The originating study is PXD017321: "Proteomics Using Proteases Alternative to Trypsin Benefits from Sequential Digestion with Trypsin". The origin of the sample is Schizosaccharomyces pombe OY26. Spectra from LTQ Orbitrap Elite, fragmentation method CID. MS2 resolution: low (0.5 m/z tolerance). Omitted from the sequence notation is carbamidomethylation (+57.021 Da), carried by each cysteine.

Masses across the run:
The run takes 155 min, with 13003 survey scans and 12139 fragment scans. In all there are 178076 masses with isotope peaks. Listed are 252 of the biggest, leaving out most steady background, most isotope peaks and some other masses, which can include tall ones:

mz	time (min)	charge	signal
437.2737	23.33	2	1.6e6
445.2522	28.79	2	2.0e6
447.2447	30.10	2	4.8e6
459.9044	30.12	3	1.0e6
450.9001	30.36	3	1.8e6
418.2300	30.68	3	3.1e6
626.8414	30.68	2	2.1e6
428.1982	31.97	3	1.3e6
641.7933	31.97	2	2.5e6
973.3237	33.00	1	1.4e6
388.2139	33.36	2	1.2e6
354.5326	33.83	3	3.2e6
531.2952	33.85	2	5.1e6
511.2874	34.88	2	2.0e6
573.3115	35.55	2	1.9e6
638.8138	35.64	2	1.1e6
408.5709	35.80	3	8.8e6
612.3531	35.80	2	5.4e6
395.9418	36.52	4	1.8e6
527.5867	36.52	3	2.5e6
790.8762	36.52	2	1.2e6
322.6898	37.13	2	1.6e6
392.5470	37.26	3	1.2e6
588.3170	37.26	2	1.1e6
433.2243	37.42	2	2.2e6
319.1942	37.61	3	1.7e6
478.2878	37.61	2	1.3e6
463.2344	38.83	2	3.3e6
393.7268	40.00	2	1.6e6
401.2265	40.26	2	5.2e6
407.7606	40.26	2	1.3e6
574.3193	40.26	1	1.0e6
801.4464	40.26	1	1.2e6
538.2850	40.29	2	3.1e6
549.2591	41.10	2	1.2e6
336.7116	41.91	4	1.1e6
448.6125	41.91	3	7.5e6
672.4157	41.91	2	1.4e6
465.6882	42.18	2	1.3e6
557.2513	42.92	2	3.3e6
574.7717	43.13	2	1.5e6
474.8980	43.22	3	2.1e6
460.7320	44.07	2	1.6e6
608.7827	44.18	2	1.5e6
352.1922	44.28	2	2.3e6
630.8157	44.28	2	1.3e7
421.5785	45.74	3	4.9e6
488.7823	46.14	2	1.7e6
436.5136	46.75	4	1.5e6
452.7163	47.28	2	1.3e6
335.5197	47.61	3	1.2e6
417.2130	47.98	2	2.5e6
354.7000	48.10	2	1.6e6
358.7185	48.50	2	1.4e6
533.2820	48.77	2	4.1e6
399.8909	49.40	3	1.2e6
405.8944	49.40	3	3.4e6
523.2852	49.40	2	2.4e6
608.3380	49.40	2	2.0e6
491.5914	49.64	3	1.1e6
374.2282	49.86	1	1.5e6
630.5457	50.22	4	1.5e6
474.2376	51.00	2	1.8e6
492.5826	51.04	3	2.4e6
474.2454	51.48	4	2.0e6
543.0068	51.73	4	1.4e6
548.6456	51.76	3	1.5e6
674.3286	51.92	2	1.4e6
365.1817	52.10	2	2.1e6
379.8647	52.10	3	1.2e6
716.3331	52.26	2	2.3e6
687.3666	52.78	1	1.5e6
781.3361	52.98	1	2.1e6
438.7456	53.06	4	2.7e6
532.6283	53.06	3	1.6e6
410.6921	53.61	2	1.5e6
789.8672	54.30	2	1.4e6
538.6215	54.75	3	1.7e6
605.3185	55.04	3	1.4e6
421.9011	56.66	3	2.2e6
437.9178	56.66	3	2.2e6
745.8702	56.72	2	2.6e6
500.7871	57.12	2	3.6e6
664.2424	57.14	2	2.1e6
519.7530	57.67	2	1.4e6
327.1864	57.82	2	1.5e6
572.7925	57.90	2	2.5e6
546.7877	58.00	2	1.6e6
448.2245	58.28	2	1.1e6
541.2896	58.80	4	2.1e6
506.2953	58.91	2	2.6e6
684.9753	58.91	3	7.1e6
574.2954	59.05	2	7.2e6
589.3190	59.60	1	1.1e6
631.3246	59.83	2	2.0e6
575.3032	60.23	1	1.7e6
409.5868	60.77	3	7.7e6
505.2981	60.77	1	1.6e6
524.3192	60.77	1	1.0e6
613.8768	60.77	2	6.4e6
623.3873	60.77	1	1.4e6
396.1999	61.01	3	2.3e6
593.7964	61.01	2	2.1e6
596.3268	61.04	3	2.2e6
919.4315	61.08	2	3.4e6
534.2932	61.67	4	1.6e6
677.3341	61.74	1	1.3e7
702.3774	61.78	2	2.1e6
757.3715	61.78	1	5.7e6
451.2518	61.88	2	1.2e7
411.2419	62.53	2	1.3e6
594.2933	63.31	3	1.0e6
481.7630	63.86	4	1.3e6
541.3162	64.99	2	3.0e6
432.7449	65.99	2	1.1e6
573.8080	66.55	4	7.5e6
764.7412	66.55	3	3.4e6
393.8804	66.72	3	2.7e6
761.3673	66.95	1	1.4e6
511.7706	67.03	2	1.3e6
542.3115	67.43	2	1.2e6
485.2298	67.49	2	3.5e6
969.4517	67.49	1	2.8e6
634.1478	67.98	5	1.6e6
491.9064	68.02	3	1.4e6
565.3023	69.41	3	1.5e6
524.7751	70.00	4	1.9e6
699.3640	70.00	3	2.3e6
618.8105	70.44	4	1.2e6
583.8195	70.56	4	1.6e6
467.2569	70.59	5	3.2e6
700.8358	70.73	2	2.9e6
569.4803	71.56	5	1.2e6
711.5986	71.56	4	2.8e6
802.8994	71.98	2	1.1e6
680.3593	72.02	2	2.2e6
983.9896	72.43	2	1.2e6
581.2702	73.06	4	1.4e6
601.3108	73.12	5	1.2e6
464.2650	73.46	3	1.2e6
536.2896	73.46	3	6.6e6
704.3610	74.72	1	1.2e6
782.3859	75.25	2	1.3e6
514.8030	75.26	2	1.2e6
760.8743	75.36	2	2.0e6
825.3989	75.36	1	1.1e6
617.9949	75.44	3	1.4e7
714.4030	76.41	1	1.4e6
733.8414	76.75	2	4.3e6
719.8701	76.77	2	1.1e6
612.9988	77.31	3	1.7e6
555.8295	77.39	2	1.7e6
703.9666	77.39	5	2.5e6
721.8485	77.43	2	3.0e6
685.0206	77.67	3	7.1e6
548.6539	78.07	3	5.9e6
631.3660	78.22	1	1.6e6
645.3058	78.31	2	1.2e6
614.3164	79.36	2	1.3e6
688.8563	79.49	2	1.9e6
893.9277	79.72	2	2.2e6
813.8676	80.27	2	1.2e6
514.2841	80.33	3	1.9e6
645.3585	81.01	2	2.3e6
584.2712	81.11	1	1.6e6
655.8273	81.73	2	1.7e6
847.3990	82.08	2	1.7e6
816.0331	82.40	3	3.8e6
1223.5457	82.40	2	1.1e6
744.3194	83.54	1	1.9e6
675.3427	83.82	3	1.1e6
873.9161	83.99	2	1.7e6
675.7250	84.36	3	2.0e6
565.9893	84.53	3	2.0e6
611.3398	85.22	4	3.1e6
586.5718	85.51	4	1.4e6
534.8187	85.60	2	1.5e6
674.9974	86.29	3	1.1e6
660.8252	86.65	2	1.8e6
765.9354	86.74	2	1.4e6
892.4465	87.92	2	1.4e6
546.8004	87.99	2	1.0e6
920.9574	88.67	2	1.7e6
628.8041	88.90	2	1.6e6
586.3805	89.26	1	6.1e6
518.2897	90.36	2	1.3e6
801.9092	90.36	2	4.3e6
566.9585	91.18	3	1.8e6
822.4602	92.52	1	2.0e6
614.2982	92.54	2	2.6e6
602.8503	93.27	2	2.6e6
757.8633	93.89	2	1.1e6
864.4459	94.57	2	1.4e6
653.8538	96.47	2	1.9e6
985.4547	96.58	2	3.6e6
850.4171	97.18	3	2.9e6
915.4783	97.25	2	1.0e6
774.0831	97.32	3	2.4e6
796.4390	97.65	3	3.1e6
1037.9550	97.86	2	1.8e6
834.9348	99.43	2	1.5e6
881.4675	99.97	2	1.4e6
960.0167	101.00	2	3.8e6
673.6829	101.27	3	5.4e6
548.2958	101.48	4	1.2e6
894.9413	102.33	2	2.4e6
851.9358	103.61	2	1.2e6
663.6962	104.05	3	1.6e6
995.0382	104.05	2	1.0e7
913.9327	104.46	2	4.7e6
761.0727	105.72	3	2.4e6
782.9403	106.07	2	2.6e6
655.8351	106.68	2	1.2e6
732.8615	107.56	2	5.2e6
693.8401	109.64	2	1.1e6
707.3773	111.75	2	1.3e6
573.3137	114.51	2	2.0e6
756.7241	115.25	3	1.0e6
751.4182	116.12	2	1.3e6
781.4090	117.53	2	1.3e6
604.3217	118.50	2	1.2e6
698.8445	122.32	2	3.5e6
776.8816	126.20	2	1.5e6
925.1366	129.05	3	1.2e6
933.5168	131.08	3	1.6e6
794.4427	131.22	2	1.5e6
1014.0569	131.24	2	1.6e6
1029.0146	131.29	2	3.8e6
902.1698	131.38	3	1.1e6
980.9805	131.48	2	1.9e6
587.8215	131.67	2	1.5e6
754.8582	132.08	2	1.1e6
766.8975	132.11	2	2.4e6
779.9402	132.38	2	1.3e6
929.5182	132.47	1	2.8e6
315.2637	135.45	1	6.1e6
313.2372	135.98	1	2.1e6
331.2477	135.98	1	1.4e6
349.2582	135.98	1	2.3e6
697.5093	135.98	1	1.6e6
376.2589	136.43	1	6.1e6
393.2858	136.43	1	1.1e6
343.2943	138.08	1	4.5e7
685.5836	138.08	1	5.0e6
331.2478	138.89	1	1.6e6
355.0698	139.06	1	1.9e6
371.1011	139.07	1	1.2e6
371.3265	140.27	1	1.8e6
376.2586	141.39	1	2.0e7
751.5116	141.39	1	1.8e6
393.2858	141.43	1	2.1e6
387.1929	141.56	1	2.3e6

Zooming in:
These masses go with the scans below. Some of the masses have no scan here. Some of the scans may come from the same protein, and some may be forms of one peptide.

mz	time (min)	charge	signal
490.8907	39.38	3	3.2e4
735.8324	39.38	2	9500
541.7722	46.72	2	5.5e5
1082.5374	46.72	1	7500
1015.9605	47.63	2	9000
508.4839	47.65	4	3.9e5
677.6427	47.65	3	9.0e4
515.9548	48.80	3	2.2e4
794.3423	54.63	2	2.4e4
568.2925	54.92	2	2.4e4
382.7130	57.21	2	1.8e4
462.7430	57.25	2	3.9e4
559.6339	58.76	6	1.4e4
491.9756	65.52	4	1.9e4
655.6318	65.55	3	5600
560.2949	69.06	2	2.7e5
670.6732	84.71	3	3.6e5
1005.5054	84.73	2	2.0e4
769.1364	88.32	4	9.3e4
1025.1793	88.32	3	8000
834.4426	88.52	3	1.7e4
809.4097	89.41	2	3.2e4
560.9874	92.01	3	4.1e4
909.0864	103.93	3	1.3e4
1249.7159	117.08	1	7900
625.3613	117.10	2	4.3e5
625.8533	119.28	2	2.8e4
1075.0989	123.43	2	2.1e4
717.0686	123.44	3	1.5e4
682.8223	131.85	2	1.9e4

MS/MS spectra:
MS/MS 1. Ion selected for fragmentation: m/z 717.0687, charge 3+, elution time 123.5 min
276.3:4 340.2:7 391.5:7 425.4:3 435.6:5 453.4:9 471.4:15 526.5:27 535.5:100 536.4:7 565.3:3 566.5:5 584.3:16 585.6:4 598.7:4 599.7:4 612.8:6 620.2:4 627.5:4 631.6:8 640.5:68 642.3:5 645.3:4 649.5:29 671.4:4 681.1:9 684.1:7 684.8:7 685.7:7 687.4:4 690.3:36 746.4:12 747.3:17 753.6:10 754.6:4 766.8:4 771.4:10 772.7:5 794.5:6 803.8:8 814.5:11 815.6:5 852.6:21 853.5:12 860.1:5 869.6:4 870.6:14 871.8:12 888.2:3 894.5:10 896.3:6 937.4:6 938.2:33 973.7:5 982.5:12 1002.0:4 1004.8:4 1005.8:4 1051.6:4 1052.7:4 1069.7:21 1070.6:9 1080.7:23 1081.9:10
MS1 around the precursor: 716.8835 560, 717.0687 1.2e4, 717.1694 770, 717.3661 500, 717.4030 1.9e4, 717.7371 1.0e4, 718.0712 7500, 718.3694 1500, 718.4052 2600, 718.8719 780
Peaks accounted for: y2 +KE 276.3, y8 814.5, y11 +PGT 1069.7, y11++ 535.5, y13++ +PI 640.5, y14++ +V 690.3, y15++ +L 746.4, y17++ +NL 860.1, y19++ +PF 982.5, b7 771.4, b8 +V 870.6, b10 +PI 1080.7, b18++ 888.2, y11-H2O 1051.6, y11-H2O++ 526.5, y13-H2O++ 631.6, y14-H2O++ 681.1, b7-H2O 753.6, b8-H2O or b17++ 852.6, y8 isotope 815.6, y11 isotope 1070.6, b10 isotope 1081.9
Peptide call: SVPFNLLVPIPGTPVGDAVKE
Match probability: 0.90
Close rivals: none found

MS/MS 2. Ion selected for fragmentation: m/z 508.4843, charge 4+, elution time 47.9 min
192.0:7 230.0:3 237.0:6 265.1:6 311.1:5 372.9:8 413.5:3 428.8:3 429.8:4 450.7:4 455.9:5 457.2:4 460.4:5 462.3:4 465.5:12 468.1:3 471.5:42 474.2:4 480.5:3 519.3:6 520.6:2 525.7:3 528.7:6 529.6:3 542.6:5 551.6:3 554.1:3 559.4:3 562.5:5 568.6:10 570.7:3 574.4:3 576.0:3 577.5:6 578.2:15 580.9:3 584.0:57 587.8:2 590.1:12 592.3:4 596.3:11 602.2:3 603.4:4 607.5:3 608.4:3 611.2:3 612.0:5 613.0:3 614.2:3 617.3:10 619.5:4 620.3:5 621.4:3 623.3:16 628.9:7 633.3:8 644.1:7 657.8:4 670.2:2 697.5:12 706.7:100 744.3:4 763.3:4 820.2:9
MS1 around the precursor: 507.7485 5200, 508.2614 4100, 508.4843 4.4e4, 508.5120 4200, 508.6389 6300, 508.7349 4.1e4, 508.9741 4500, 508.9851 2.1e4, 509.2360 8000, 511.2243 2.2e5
Peaks accounted for: y2 +YE 311.1, y10++ 578.2, y12++ +PC 706.7, y12+++ 471.5, y14++ +NI 820.2, b2 +YT 265.1, b5 +QNI 620.3, y12-H2O++ 697.5, y12-H2O+++ 465.5, y15-H2O+++ or y15-NH3+++ 584.0, b5 isotope 621.4
Peptide call: YTQNIPCPRAGHSHTYE
Match probability: 0.99
Close rivals: none found

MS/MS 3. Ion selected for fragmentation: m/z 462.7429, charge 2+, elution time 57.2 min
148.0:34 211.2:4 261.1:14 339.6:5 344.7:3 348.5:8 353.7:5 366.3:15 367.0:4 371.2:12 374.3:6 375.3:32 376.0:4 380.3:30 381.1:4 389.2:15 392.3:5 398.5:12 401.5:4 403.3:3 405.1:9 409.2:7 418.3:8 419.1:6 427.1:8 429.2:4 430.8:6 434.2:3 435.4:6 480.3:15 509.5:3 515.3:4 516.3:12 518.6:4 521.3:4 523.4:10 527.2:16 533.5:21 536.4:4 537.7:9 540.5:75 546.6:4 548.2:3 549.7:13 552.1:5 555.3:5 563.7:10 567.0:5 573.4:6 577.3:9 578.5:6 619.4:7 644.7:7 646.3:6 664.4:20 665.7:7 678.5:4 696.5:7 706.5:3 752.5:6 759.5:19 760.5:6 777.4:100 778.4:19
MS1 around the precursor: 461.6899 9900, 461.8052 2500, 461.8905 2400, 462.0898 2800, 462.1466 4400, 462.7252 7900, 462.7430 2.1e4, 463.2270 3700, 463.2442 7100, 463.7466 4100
Peaks accounted for: y1 +E 148.0, y2 +L 261.1, y5 +APS 516.3, y7 +VH 752.5, b4 409.2, b5 +A 480.3, b6 +P 577.3, b7 +S 664.4, b8 +L 777.4, b8++ 389.2, b7-H2O 646.3, b8-H2O 759.5, y8++ or y4-H2O 427.1, b8-H2O isotope 760.5, b8 isotope 778.4
Peptide call: ATVHAPSLE
Match probability: 0.99
Close rivals: none found

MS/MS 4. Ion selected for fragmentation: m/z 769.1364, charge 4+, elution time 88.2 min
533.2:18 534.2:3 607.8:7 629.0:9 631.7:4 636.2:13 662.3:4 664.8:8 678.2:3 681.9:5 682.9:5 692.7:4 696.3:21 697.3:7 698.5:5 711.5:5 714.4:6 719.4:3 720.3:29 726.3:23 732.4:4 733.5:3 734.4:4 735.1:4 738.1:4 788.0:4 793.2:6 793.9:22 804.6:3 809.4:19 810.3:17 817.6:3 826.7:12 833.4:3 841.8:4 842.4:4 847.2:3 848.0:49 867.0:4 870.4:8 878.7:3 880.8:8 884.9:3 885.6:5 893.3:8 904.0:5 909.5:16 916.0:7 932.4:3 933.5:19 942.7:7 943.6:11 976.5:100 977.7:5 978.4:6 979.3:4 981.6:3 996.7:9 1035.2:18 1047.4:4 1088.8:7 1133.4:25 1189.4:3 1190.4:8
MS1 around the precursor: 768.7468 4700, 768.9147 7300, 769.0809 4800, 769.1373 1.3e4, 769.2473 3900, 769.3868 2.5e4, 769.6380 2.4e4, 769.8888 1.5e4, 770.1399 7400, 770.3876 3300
Peaks accounted for: y5 533.2, y6 +Y 696.3, y7 +I 809.4, y9 +TA 981.6, b16++ 826.7, b19++ +PNE 996.7, b22++ +TTA 1133.4, b24+++ +IY 848.0, b26+++ +GK 909.5, b27+++ +A 933.5, b28+++ +E 976.5, b14++ or b21-H2O+++ 726.3, y5 isotope 534.2, y6 isotope 697.3
Peptide call: DGGVINFRAPTVHSSLPNETTAIYGKAEE
Match probability: 0.99
Close rivals: none found

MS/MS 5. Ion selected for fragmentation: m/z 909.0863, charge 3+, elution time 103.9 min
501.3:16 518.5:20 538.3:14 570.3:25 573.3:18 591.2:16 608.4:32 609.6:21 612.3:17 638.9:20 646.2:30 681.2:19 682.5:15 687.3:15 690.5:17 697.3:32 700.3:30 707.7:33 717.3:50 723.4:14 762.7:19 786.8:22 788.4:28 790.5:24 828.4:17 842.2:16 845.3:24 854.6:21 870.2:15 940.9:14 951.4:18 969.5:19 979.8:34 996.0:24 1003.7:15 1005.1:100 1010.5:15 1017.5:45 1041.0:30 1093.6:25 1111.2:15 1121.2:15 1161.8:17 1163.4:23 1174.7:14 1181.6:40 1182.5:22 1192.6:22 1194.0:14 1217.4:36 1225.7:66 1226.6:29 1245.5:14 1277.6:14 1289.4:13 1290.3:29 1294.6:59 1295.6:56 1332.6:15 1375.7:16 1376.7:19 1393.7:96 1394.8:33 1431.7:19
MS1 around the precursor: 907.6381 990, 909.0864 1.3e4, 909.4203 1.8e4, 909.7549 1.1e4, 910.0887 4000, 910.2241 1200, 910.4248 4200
Peaks accounted for: y5 646.2, y6 +A 717.3, y7 +A 788.4, y8 +G 845.3, y10 +DG 1017.5, y12 +AE 1217.4, y13 +D 1332.6, y14 +V 1431.7, b6 608.4, b9 +VED 951.4, b11 +ET 1181.6, b12 +I 1294.6, b13 +V 1393.7, b13++ 697.3, b15++ +DA 790.5, b18++ +EDG 940.9, b19++ +G 969.5, b20++ +A 1005.1, b23++ +AQN 1161.8, b24++ +Q 1225.7, y6-NH3 700.3, y8-NH3 828.4, b12-NH3 1277.6, b20-H2O++ 996.0, b6-NH3 or b11++ 591.2, b11 isotope 1182.5, b12 isotope 1295.6, b13 isotope 1394.8
Peptide call: SNPPVLVEDETIVDAEDGGAAQNQQE
Match probability: 0.99
Close rivals: none found

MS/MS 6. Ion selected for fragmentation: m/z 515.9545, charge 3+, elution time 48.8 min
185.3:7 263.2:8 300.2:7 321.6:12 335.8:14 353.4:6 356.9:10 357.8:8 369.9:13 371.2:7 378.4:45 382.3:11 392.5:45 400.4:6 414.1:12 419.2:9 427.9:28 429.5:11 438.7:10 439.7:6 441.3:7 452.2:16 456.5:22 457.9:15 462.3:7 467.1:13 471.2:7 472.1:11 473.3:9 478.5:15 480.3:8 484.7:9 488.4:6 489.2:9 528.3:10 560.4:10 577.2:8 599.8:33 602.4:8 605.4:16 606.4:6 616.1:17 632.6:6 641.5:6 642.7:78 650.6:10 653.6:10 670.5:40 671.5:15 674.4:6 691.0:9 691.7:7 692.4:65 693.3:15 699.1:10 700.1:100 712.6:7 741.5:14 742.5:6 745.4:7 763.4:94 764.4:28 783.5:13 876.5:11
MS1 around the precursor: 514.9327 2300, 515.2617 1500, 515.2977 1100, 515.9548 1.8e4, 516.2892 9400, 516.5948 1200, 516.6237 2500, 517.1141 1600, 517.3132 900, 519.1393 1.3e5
Peaks accounted for: y2 +DE 263.2, y5 +KDV 605.4, y6 +S 692.4, y7 +A 763.4, y7++ 382.3, y8 +I 876.5, y8++ 438.7, b5 528.3, b6++ +A 300.2, b7 +A 670.5, b7++ 335.8, b8 +I 783.5, b8++ 392.5, b9++ +A 427.9, b13++ 642.7, b14++ +D 700.1, y6-H2O 674.4, y7-H2O 745.4, b10-H2O++ 462.3, b14-H2O++ 691.0, y5 isotope 606.4, b7 isotope 671.5, y6 isotope 693.3, y7 isotope 764.4
Peptide call: KKTGLAAIASKDVDE
Match probability: 0.99
Close rivals: none found

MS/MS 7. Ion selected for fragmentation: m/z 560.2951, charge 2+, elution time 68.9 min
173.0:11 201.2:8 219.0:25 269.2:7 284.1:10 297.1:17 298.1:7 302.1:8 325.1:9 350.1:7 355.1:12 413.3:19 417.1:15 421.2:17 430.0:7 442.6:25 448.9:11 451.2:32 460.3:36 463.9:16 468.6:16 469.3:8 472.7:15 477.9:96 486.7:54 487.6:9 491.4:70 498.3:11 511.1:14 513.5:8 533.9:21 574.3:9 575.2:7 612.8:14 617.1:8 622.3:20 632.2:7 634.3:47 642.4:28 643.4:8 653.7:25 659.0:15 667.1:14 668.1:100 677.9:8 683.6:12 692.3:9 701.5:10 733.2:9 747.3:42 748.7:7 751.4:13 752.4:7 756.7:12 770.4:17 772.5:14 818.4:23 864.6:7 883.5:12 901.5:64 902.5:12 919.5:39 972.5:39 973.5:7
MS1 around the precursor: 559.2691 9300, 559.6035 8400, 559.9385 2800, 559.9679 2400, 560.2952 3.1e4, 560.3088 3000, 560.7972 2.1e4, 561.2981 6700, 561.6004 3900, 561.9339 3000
Peaks accounted for: y2 +AE 219.0, y3 +M 350.1, y5 +RQ 634.3, y6 +L 747.3, y7 +A 818.4, y8 +T 919.5, y8++ 460.3, b2 +SL 201.2, b3 +T 302.1, b6 +ALR 642.4, b7 +Q 770.4, b8 +M 901.5, b9 +A 972.5, b9++ 486.7, b3-H2O 284.1, b4-H2O 355.1, b8-H2O 883.5, b8++ or y8-H2O++ 451.2, b6 isotope 643.4, b8 isotope 902.5, b9 isotope 973.5
Peptide call: SLTALRQMAE
Match probability: 0.99
Close rivals: none found

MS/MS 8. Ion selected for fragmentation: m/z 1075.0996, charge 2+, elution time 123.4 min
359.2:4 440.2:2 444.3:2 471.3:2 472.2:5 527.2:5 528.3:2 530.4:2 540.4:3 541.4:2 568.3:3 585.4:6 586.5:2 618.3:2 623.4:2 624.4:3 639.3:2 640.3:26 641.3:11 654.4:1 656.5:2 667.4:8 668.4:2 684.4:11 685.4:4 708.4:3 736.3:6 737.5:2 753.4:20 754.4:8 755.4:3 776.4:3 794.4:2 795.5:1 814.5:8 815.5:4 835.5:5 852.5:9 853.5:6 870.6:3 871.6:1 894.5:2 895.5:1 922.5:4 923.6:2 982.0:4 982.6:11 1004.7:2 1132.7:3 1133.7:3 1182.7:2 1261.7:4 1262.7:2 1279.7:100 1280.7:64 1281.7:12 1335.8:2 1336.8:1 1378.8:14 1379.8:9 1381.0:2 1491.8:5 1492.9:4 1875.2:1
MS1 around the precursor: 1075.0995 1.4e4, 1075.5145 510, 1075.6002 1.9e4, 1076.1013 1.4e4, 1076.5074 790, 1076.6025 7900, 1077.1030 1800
Peaks accounted for: y6 618.3, y8 +PV 814.5, y12 1182.7, y13 +P 1279.7, y14 +V 1378.8, y15 +L 1491.8, b8 870.6, b13 1335.8, y13-H2O 1261.7, b5-H2O 527.2, b7-H2O 753.4, b8-H2O 852.5, b6-H2O or y13++ 640.3, y8 isotope 815.5, b8 isotope 871.6, y13 isotope 1280.7, b13 isotope 1336.8, y14 isotope 1379.8, y15 isotope 1492.9
Peptide call: SVPFNLLVPIPGTPVGDAVKE
Match probability: 0.90
Close rivals: none found

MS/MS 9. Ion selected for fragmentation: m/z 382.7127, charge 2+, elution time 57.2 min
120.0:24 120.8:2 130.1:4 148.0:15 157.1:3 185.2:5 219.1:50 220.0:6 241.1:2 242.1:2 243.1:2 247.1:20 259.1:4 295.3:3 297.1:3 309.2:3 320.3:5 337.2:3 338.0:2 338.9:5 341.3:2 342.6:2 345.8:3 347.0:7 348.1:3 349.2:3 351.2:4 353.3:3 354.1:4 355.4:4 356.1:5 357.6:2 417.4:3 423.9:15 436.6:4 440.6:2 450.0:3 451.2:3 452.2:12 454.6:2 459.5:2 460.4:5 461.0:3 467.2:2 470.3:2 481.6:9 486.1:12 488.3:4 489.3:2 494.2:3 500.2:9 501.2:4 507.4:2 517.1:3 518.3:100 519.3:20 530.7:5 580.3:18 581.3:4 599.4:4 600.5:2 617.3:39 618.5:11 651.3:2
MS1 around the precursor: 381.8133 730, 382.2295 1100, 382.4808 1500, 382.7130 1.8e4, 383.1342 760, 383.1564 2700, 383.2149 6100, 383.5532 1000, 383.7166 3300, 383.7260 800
Peaks accounted for: y2 +DL 247.1, y5 +YLG 580.3, y6 +A 651.3, b2 +LA 185.2, b5 +YLG 518.3, b5-H2O 500.2, a2 157.1, b5-H2O isotope 501.2, b5 isotope 519.3, y5 isotope 581.3
Peptide call: LAYLGDL
Match probability: 0.80
Close rivals: FAVTVVE (prob. 0.15)
Different peptides fit this precursor.

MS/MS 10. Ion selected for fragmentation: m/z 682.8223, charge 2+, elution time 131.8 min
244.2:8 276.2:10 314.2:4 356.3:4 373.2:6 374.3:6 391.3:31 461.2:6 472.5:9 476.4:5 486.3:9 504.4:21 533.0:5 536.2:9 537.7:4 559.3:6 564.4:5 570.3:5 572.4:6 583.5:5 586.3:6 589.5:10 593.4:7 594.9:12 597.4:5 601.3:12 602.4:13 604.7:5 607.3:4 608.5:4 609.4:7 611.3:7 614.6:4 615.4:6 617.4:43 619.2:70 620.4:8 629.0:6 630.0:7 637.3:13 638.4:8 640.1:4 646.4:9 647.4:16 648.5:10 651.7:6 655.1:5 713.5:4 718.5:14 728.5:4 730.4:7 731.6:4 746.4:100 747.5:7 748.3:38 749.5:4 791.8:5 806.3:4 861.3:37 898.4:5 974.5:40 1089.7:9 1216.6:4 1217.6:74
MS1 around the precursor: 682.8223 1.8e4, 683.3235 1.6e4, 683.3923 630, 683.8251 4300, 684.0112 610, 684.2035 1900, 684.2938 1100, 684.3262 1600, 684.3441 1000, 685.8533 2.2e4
Peaks accounted for: y2 +QE 276.2, y5 +DLD 619.2, y6 +E 748.3, y7 +L 861.3, y8 +L 974.5, y10 +GW 1217.6, b5 617.4, b6 +E 746.4, b9 +DLD 1089.7, y5-H2O 601.3, b6-H2O 728.5, a4 476.4, a6 718.5, b3 or y3 391.3, b4-H2O or y4-H2O 486.3, y4 or b4 504.4, y5 isotope 620.4, b6 isotope 747.5, y6 isotope 749.5
Peptide call: FGWLLEDLDQE
Match probability: 0.98
Close rivals: none found

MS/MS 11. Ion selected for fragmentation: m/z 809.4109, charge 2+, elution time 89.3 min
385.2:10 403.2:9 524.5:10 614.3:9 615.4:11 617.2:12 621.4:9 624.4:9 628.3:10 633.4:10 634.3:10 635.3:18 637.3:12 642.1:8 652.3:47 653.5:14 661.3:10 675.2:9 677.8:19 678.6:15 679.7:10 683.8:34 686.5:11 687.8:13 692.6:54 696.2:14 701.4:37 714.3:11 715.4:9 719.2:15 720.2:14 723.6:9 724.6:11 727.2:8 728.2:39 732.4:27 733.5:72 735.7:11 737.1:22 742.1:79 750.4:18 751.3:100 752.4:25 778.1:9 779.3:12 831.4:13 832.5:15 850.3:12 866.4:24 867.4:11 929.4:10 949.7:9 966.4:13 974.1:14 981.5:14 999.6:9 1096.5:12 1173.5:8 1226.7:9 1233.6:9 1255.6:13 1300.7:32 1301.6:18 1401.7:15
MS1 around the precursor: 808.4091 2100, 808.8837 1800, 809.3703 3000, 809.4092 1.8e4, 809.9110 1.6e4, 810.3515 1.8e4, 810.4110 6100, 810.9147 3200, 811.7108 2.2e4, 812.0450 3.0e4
Peaks accounted for: y6 637.3, y9 +VDD 966.4, y12 +GPI 1233.6, b3 +KQQ 385.2, b6 +GPI 652.3, b7 +V 751.3, b8 +D 866.4, b9 +D 981.5, b10 +D 1096.5, b12 +GF 1300.7, b13 +T 1401.7, b13++ 701.4, b6-H2O 634.3, b6-NH3 635.3, b7-H2O 733.5, a6 624.4, b12 isotope 1301.6
Peptide call: KQQGPIVDDDGFTVV
Match probability: 0.99
Close rivals: none found

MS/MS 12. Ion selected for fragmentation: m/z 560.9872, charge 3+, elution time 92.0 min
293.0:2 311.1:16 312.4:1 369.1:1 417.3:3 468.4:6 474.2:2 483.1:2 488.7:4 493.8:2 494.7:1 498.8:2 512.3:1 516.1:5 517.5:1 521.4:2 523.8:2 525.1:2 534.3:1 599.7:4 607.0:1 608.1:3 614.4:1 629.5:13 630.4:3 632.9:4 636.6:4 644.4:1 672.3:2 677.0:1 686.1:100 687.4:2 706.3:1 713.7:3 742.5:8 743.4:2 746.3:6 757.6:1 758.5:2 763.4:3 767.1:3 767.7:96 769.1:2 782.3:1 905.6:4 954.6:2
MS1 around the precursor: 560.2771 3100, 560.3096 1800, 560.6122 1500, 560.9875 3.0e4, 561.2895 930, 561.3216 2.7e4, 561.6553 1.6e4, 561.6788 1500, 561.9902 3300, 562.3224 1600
Peaks accounted for: y2 +YE 311.1, y12++ 632.9, b3 +IFR 417.3, b5 +VL 629.5, b11++ 608.1, b12++ +G 636.6, b13++ +V 686.1, b14++ +Y 767.7, b14-H2O++ 758.5, b5 isotope 630.4
Peptide call: IFRVLKPGGVFGVYE
Match probability: 0.99
Close rivals: none found

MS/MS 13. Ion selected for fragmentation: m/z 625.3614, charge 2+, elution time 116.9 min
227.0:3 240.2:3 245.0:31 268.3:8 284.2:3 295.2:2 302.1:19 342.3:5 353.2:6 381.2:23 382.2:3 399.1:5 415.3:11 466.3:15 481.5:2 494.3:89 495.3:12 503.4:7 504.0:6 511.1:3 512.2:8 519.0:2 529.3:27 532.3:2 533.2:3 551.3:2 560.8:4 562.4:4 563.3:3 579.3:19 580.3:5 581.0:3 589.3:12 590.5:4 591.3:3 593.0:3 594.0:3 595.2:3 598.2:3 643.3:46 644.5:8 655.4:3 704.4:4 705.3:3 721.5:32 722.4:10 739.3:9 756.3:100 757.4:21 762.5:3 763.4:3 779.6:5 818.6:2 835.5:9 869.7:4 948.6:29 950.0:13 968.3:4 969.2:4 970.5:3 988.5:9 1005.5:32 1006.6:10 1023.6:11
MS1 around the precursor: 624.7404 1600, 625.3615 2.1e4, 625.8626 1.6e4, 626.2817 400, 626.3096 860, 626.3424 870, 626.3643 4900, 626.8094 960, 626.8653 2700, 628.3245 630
Peaks accounted for: y2 +PE 245.0, y3 +G 302.1, y4 +L 415.3, y5 +N 529.3, y6 +N 643.3, y7 +L 756.3, y10 +PGI 1023.6, b4 381.2, b5 +I 494.3, b7 +LN 721.5, b8 +N 835.5, b9 +L 948.6, b10 +G 1005.5, y5-NH3 512.2, y7-NH3 739.3, b6-H2O 589.3, b7-NH3 704.4, b10-NH3 988.5, a4 353.2, a5 466.3, b4 isotope 382.2, b5 isotope 495.3, b6-H2O isotope 590.5, y6 isotope 644.5, b7 isotope 722.4, y7 isotope 757.4, b10 isotope 1006.6
Peptide call: ILPGILNNLGPE
Match probability: 0.99
Close rivals: none found

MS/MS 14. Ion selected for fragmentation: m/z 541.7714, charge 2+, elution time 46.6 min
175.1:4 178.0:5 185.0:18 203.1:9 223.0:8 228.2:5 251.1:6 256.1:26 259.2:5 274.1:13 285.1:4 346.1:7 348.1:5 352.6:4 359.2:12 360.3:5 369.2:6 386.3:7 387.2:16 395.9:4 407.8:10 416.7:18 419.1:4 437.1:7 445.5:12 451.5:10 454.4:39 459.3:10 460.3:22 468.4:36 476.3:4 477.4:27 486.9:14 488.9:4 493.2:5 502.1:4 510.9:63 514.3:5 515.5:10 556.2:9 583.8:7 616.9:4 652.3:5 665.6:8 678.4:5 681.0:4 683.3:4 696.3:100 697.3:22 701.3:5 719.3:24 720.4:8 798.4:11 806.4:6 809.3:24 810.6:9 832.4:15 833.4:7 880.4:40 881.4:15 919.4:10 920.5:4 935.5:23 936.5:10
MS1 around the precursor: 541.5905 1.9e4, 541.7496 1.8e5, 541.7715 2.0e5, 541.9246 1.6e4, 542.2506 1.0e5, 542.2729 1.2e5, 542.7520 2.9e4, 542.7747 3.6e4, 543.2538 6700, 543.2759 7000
Peaks accounted for: y3 +AEE 348.1, y4 +K 476.3, y6 +YG 696.3, y7 +I 809.3, y8 +A 880.4, b2 +TT 203.1, b3 +A 274.1, b4 +I 387.2, b8 806.4, b9 +E 935.5, b9++ 468.4, y6-H2O 678.4, b2-H2O 185.0, b3-H2O 256.1, b4-H2O 369.2, a2 175.1, a4 359.2, y6 isotope 697.3, y8 isotope 881.4, b9 isotope 936.5
Peptide call: TTAIYGKAEE
Match probability: 0.99
Close rivals: none found

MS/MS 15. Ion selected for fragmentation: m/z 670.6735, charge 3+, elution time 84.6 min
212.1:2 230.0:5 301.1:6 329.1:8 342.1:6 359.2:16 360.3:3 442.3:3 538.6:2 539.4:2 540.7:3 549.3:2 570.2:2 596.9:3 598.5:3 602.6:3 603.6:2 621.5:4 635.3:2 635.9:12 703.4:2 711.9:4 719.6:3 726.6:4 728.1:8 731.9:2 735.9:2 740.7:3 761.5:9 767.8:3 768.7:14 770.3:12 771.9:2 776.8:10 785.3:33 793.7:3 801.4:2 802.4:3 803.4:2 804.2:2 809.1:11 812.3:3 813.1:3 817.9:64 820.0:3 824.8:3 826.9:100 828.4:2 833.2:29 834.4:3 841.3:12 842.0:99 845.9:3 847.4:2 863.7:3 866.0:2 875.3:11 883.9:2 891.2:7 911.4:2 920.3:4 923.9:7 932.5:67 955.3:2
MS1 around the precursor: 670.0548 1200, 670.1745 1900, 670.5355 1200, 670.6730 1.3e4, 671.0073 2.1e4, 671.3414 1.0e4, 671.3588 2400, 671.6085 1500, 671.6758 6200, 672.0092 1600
Peaks accounted for: y3 +PNE 359.2, y13++ 728.1, y14++ +N 785.3, y16++ +VI 891.2, b3 +DGG 230.0, b4 +V 329.1, b5 +I 442.3, b7 +NF 703.4, b15++ 770.3, b16++ +L 826.9, b17++ +P 875.3, b16-H2O++ or b16-NH3++ 817.9, y15++ or b8-H2O 841.3, y3 isotope 360.3
Peptide call: DGGVINFRAPTVHSSLPNE
Match probability: 0.99
Close rivals: none found

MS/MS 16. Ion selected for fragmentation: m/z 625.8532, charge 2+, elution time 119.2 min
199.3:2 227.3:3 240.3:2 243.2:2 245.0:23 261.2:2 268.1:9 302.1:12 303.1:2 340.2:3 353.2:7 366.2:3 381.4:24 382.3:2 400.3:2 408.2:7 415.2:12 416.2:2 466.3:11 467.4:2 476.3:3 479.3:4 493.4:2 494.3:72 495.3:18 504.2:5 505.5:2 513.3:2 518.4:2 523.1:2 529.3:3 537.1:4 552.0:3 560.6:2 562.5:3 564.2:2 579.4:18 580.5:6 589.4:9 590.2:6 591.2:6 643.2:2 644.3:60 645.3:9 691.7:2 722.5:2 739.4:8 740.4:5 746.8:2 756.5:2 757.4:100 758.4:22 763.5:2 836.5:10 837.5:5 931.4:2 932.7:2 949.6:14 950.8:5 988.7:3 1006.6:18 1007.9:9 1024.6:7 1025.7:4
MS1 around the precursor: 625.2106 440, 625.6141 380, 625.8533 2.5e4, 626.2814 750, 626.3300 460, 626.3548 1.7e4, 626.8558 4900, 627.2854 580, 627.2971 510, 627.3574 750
Compared with scan 13, this peptide measures about 0.98 Da heavier. The peaks in common include that scan's b4, b5, y2, y3, y4 and y5.
Peaks accounted for: y2 +PE 245.0, y3 +G 302.1, y4 +L 415.2, y5 +N 529.3, y6 +N[Deamidated] 644.3, y7 +L 757.4, y10 +PGI 1024.6, b2 +IL 227.3, b4 +PG 381.4, b5 +I 494.3, b7 +LN[Deamidated] 722.5, b8 +N 836.5, b9 +L 949.6, b10 +G 1006.6, y7-H2O 739.4, b5-H2O 476.3, b6-H2O 589.4, b10-H2O 988.7, a2 199.3, a4 353.2, a5 466.3, a6 579.4, b4 isotope 382.3, y4 isotope 416.2, b5 isotope 495.3, y6 isotope 645.3, y7 isotope 758.4, b8 isotope 837.5, b9 isotope 950.8, y10 isotope 1025.7
Peptide call: ILPGILN[Deamidated]NLGPE
Match probability: 0.90
Close rivals: ILPGILNN[Deamidated]LGPE (prob. 0.10)
Same sequence; the site is what is uncertain.

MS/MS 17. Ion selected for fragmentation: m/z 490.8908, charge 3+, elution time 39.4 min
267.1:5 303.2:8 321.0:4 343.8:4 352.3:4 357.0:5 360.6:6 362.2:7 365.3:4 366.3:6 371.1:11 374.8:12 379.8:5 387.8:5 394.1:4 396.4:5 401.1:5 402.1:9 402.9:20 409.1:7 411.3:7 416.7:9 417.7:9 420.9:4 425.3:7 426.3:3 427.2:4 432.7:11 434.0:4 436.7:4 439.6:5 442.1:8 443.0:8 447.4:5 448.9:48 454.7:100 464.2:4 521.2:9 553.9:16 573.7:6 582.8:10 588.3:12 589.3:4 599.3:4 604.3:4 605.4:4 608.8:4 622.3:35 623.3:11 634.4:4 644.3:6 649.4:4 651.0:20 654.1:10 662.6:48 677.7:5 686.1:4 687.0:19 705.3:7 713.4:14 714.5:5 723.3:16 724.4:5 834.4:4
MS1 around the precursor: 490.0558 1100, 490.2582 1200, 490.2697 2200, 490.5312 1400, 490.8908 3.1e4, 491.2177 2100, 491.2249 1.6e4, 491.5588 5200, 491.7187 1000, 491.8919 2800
Peaks accounted for: y3 +GCE 365.3, y4 +R 521.2, y5 +T 622.3, y6 +T 723.3, y6++ 362.2, y10++ 651.0, b5 588.3, b6++ +C 374.8, b9++ +TTR 553.9, b10++ +G 582.8, b11++ +C 662.6, b5 isotope 589.3, y5 isotope 623.3, y6 isotope 724.4
Peptide call: VARFNCTTRGCE
Match probability: 0.99
Close rivals: none found

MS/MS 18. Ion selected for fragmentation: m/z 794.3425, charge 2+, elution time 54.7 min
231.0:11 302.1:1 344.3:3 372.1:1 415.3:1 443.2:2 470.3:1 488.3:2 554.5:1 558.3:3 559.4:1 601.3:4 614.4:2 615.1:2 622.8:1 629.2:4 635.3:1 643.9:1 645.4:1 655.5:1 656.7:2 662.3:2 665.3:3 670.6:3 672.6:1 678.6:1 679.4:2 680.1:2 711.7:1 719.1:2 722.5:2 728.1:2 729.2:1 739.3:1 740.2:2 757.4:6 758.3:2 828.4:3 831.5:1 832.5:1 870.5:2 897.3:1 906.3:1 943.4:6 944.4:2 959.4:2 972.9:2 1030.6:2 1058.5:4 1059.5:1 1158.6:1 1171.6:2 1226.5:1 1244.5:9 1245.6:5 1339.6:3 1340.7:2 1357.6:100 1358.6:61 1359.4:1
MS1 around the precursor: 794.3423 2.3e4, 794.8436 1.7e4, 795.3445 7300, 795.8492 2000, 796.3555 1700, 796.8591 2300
Peaks accounted for: y2 +PD 231.0, b6 558.3, b7 +A 629.2, b8 +Q 757.4, b9 +A 828.4, b10 +D 943.4, b11 +D 1058.5, b13 +GE 1244.5, b14 +I 1357.6, b14++ 679.4, b14-H2O 1339.6, a7 601.3, b6 isotope 559.4, b8 isotope 758.3, b10 isotope 944.4, b11 isotope 1059.5, b13 isotope 1245.6, b14 isotope 1358.6
Peptide call: GEKGADAQADDGEIPD
Match probability: 0.99
Close rivals: none found

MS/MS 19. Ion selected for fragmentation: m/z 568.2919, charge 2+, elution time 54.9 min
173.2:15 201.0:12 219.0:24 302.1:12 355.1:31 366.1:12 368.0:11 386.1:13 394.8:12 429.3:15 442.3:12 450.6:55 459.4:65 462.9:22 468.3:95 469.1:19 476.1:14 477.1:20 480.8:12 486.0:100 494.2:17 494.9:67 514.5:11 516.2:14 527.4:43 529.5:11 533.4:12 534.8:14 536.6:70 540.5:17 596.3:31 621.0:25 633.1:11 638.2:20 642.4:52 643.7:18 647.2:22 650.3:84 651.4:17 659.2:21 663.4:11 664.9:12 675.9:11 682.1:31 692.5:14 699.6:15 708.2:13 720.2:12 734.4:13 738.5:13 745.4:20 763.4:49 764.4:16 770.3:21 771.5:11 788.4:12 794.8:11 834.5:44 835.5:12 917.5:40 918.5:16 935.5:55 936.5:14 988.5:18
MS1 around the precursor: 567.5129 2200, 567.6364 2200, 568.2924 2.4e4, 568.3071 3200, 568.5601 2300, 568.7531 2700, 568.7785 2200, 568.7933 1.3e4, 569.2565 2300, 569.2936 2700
Against scan 7, this peptide measures about 15.99 Da heavier. The peaks in common include scan 7's b3 and b6. Shifted by that mass, divided by the ion's charge: that scan's b8 to 917.5, b9 to 988.5, b9++ to 494.9, y3 to 366.1, y5 to 650.3.
Peaks accounted for: y3 +M[Oxidation]AE 366.1, y4 +Q 494.2, y5 +R 650.3, y6 +L 763.4, y7 +A 834.5, y8 +T 935.5, y8++ 468.3, b3 +SLT 302.1, b6 +ALR 642.4, b8 +QM[Oxidation] 917.5, b9 +A 988.5, b9++ 494.9, y6-H2O 745.4, b4-H2O 355.1, a2 173.2, b8++ or y8-H2O++ 459.4, y5 isotope 651.4, y6 isotope 764.4, y7 isotope 835.5, b8 isotope 918.5, y8 isotope 936.5
Peptide call: SLTALRQM[Oxidation]AE
Match probability: 0.99
Close rivals: none found

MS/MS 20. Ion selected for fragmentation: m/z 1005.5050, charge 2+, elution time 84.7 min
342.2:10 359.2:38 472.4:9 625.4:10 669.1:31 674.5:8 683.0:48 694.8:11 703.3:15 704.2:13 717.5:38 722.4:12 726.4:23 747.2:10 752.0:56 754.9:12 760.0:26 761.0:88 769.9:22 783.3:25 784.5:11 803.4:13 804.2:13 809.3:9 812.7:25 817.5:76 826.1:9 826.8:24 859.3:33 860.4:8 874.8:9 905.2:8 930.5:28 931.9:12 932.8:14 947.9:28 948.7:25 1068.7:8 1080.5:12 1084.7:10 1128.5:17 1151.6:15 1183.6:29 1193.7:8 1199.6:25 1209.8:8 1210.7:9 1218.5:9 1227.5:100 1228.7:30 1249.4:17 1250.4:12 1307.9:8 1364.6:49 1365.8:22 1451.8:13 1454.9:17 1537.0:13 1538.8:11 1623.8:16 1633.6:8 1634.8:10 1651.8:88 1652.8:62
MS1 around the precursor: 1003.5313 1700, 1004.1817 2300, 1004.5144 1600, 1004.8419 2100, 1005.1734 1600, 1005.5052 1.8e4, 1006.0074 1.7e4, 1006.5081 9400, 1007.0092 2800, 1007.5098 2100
The same neutral mass as scan 15, in a different charge state and at about the same time. The peaks in common include scan 15's b7, b15++ and y3.
Peaks accounted for: y3 +PNE 359.2, y4 +L 472.4, y7 +HSS 783.3, y10 +PTV 1080.5, y11 +A 1151.6, y13 +FR 1454.9, y18++ 947.9, b7 703.3, b8 +R 859.3, b9 +A 930.5, b11 +PT 1128.5, b12 +V 1227.5, b13 +H 1364.6, b13++ 683.0, b14 +S 1451.8, b14++ 726.4, b15 +S 1538.8, b15++ 769.9, b16 +L 1651.8, b12-NH3 1210.7, b16-NH3 1634.8, b8 isotope 860.4, b13 isotope 1365.8, b16 isotope 1652.8
Peptide call: DGGVINFRAPTVHSSLPNE
Match probability: 0.99
Close rivals: none found

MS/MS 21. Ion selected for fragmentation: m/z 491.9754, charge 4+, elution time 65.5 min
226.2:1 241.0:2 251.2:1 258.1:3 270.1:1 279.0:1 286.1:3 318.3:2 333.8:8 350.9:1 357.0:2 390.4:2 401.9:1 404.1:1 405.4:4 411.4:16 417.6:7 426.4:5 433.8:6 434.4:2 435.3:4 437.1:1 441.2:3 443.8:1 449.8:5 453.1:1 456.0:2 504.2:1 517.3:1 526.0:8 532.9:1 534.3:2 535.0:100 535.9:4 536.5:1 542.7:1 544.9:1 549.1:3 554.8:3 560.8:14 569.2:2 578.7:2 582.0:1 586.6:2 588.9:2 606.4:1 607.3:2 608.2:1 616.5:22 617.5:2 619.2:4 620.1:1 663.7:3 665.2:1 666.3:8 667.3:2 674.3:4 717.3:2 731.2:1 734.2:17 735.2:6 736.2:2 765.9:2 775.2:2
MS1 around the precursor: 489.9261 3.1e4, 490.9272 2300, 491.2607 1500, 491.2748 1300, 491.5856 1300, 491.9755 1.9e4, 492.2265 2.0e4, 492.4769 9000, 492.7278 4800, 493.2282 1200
Peaks accounted for: y3 +HRE 441.2, y5 +PK 666.3, y5++ 333.8, y7++ +SI 433.8, y9++ +DS 535.0, y10++ +Y 616.5, y10+++ 411.4, y14+++ 560.8, b5 619.2, b6 +D 734.2, y9-H2O++ 526.0, a2 258.1, b5 isotope 620.1, y5 isotope 667.3, b6 isotope 735.2
Peptide call: WVMSDDYDSSIPKHRE
Match probability: 0.99
Close rivals: none found

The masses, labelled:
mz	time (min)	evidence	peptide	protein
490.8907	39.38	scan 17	VARFNCTTRGCE	but2
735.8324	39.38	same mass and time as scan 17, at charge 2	VARFNCTTRGCE	but2
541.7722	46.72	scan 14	TTAIYGKAEE	btf3
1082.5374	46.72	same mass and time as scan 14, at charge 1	TTAIYGKAEE	btf3
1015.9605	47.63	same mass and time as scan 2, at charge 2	YTQNIPCPRAGHSHTYE	but2
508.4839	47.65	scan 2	YTQNIPCPRAGHSHTYE	but2
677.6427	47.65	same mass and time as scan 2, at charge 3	YTQNIPCPRAGHSHTYE	but2
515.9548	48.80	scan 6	KKTGLAAIASKDVDE	erg6
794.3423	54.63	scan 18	GEKGADAQADDGEIPD	btf3
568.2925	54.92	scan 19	SLTALRQM[Oxidation]AE	btf3
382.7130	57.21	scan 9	LAYLGDL (uncertain)	-
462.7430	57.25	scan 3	ATVHAPSLE	erg6
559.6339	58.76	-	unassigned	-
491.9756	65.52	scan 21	WVMSDDYDSSIPKHRE	erg6
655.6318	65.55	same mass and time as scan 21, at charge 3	WVMSDDYDSSIPKHRE	erg6
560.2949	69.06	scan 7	SLTALRQMAE	btf3
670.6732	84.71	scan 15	DGGVINFRAPTVHSSLPNE	btf3
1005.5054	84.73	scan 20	DGGVINFRAPTVHSSLPNE	btf3
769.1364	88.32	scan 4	DGGVINFRAPTVHSSLPNETTAIYGKAEE	btf3
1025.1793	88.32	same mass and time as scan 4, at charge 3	DGGVINFRAPTVHSSLPNETTAIYGKAEE	btf3
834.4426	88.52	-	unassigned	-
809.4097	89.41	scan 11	KQQGPIVDDDGFTVV	tsr2
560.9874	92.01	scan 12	IFRVLKPGGVFGVYE	erg6
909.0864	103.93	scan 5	SNPPVLVEDETIVDAEDGGAAQNQQE	tsr2
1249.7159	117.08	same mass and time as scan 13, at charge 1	ILPGILNNLGPE	btf3
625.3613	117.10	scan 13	ILPGILNNLGPE	btf3
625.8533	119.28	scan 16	ILPGILN[Deamidated]NLGPE (site uncertain)	btf3
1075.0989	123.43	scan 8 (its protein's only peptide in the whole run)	SVPFNLLVPIPGTPVGDAVKE	bio2 (rests on one peptide)
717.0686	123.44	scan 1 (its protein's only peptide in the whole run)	SVPFNLLVPIPGTPVGDAVKE	bio2 (rests on one peptide)
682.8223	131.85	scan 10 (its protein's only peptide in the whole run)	FGWLLEDLDQE	sgd1 (rests on one peptide)

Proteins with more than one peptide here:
- Scans 2 and 17: 2 peptides of Uba3-binding protein but2 (but2, P87167). These scans cover residues 329-357 of its 390 residues.
- Scans 3, 6, 12 and 21: 4 peptides of Sterol 24-C-methyltransferase erg6 (erg6, O14321). These scans cover residues 26-40, 201-209 and 215-245 of its 378 residues.
- Scans 4, 7, 13, 14, 15, 16, 18, 19 and 20: 6 peptides of Nascent polypeptide-associated complex subunit beta (btf3, Q92371). These scans cover residues 65-93, 99-120 and 127-142 of its 151 residues.
- Scans 5 and 11: 2 peptides of Pre-rRNA-processing protein tsr2 (tsr2, Q9UUA9). These scans cover residues 134-174 of its 179 residues.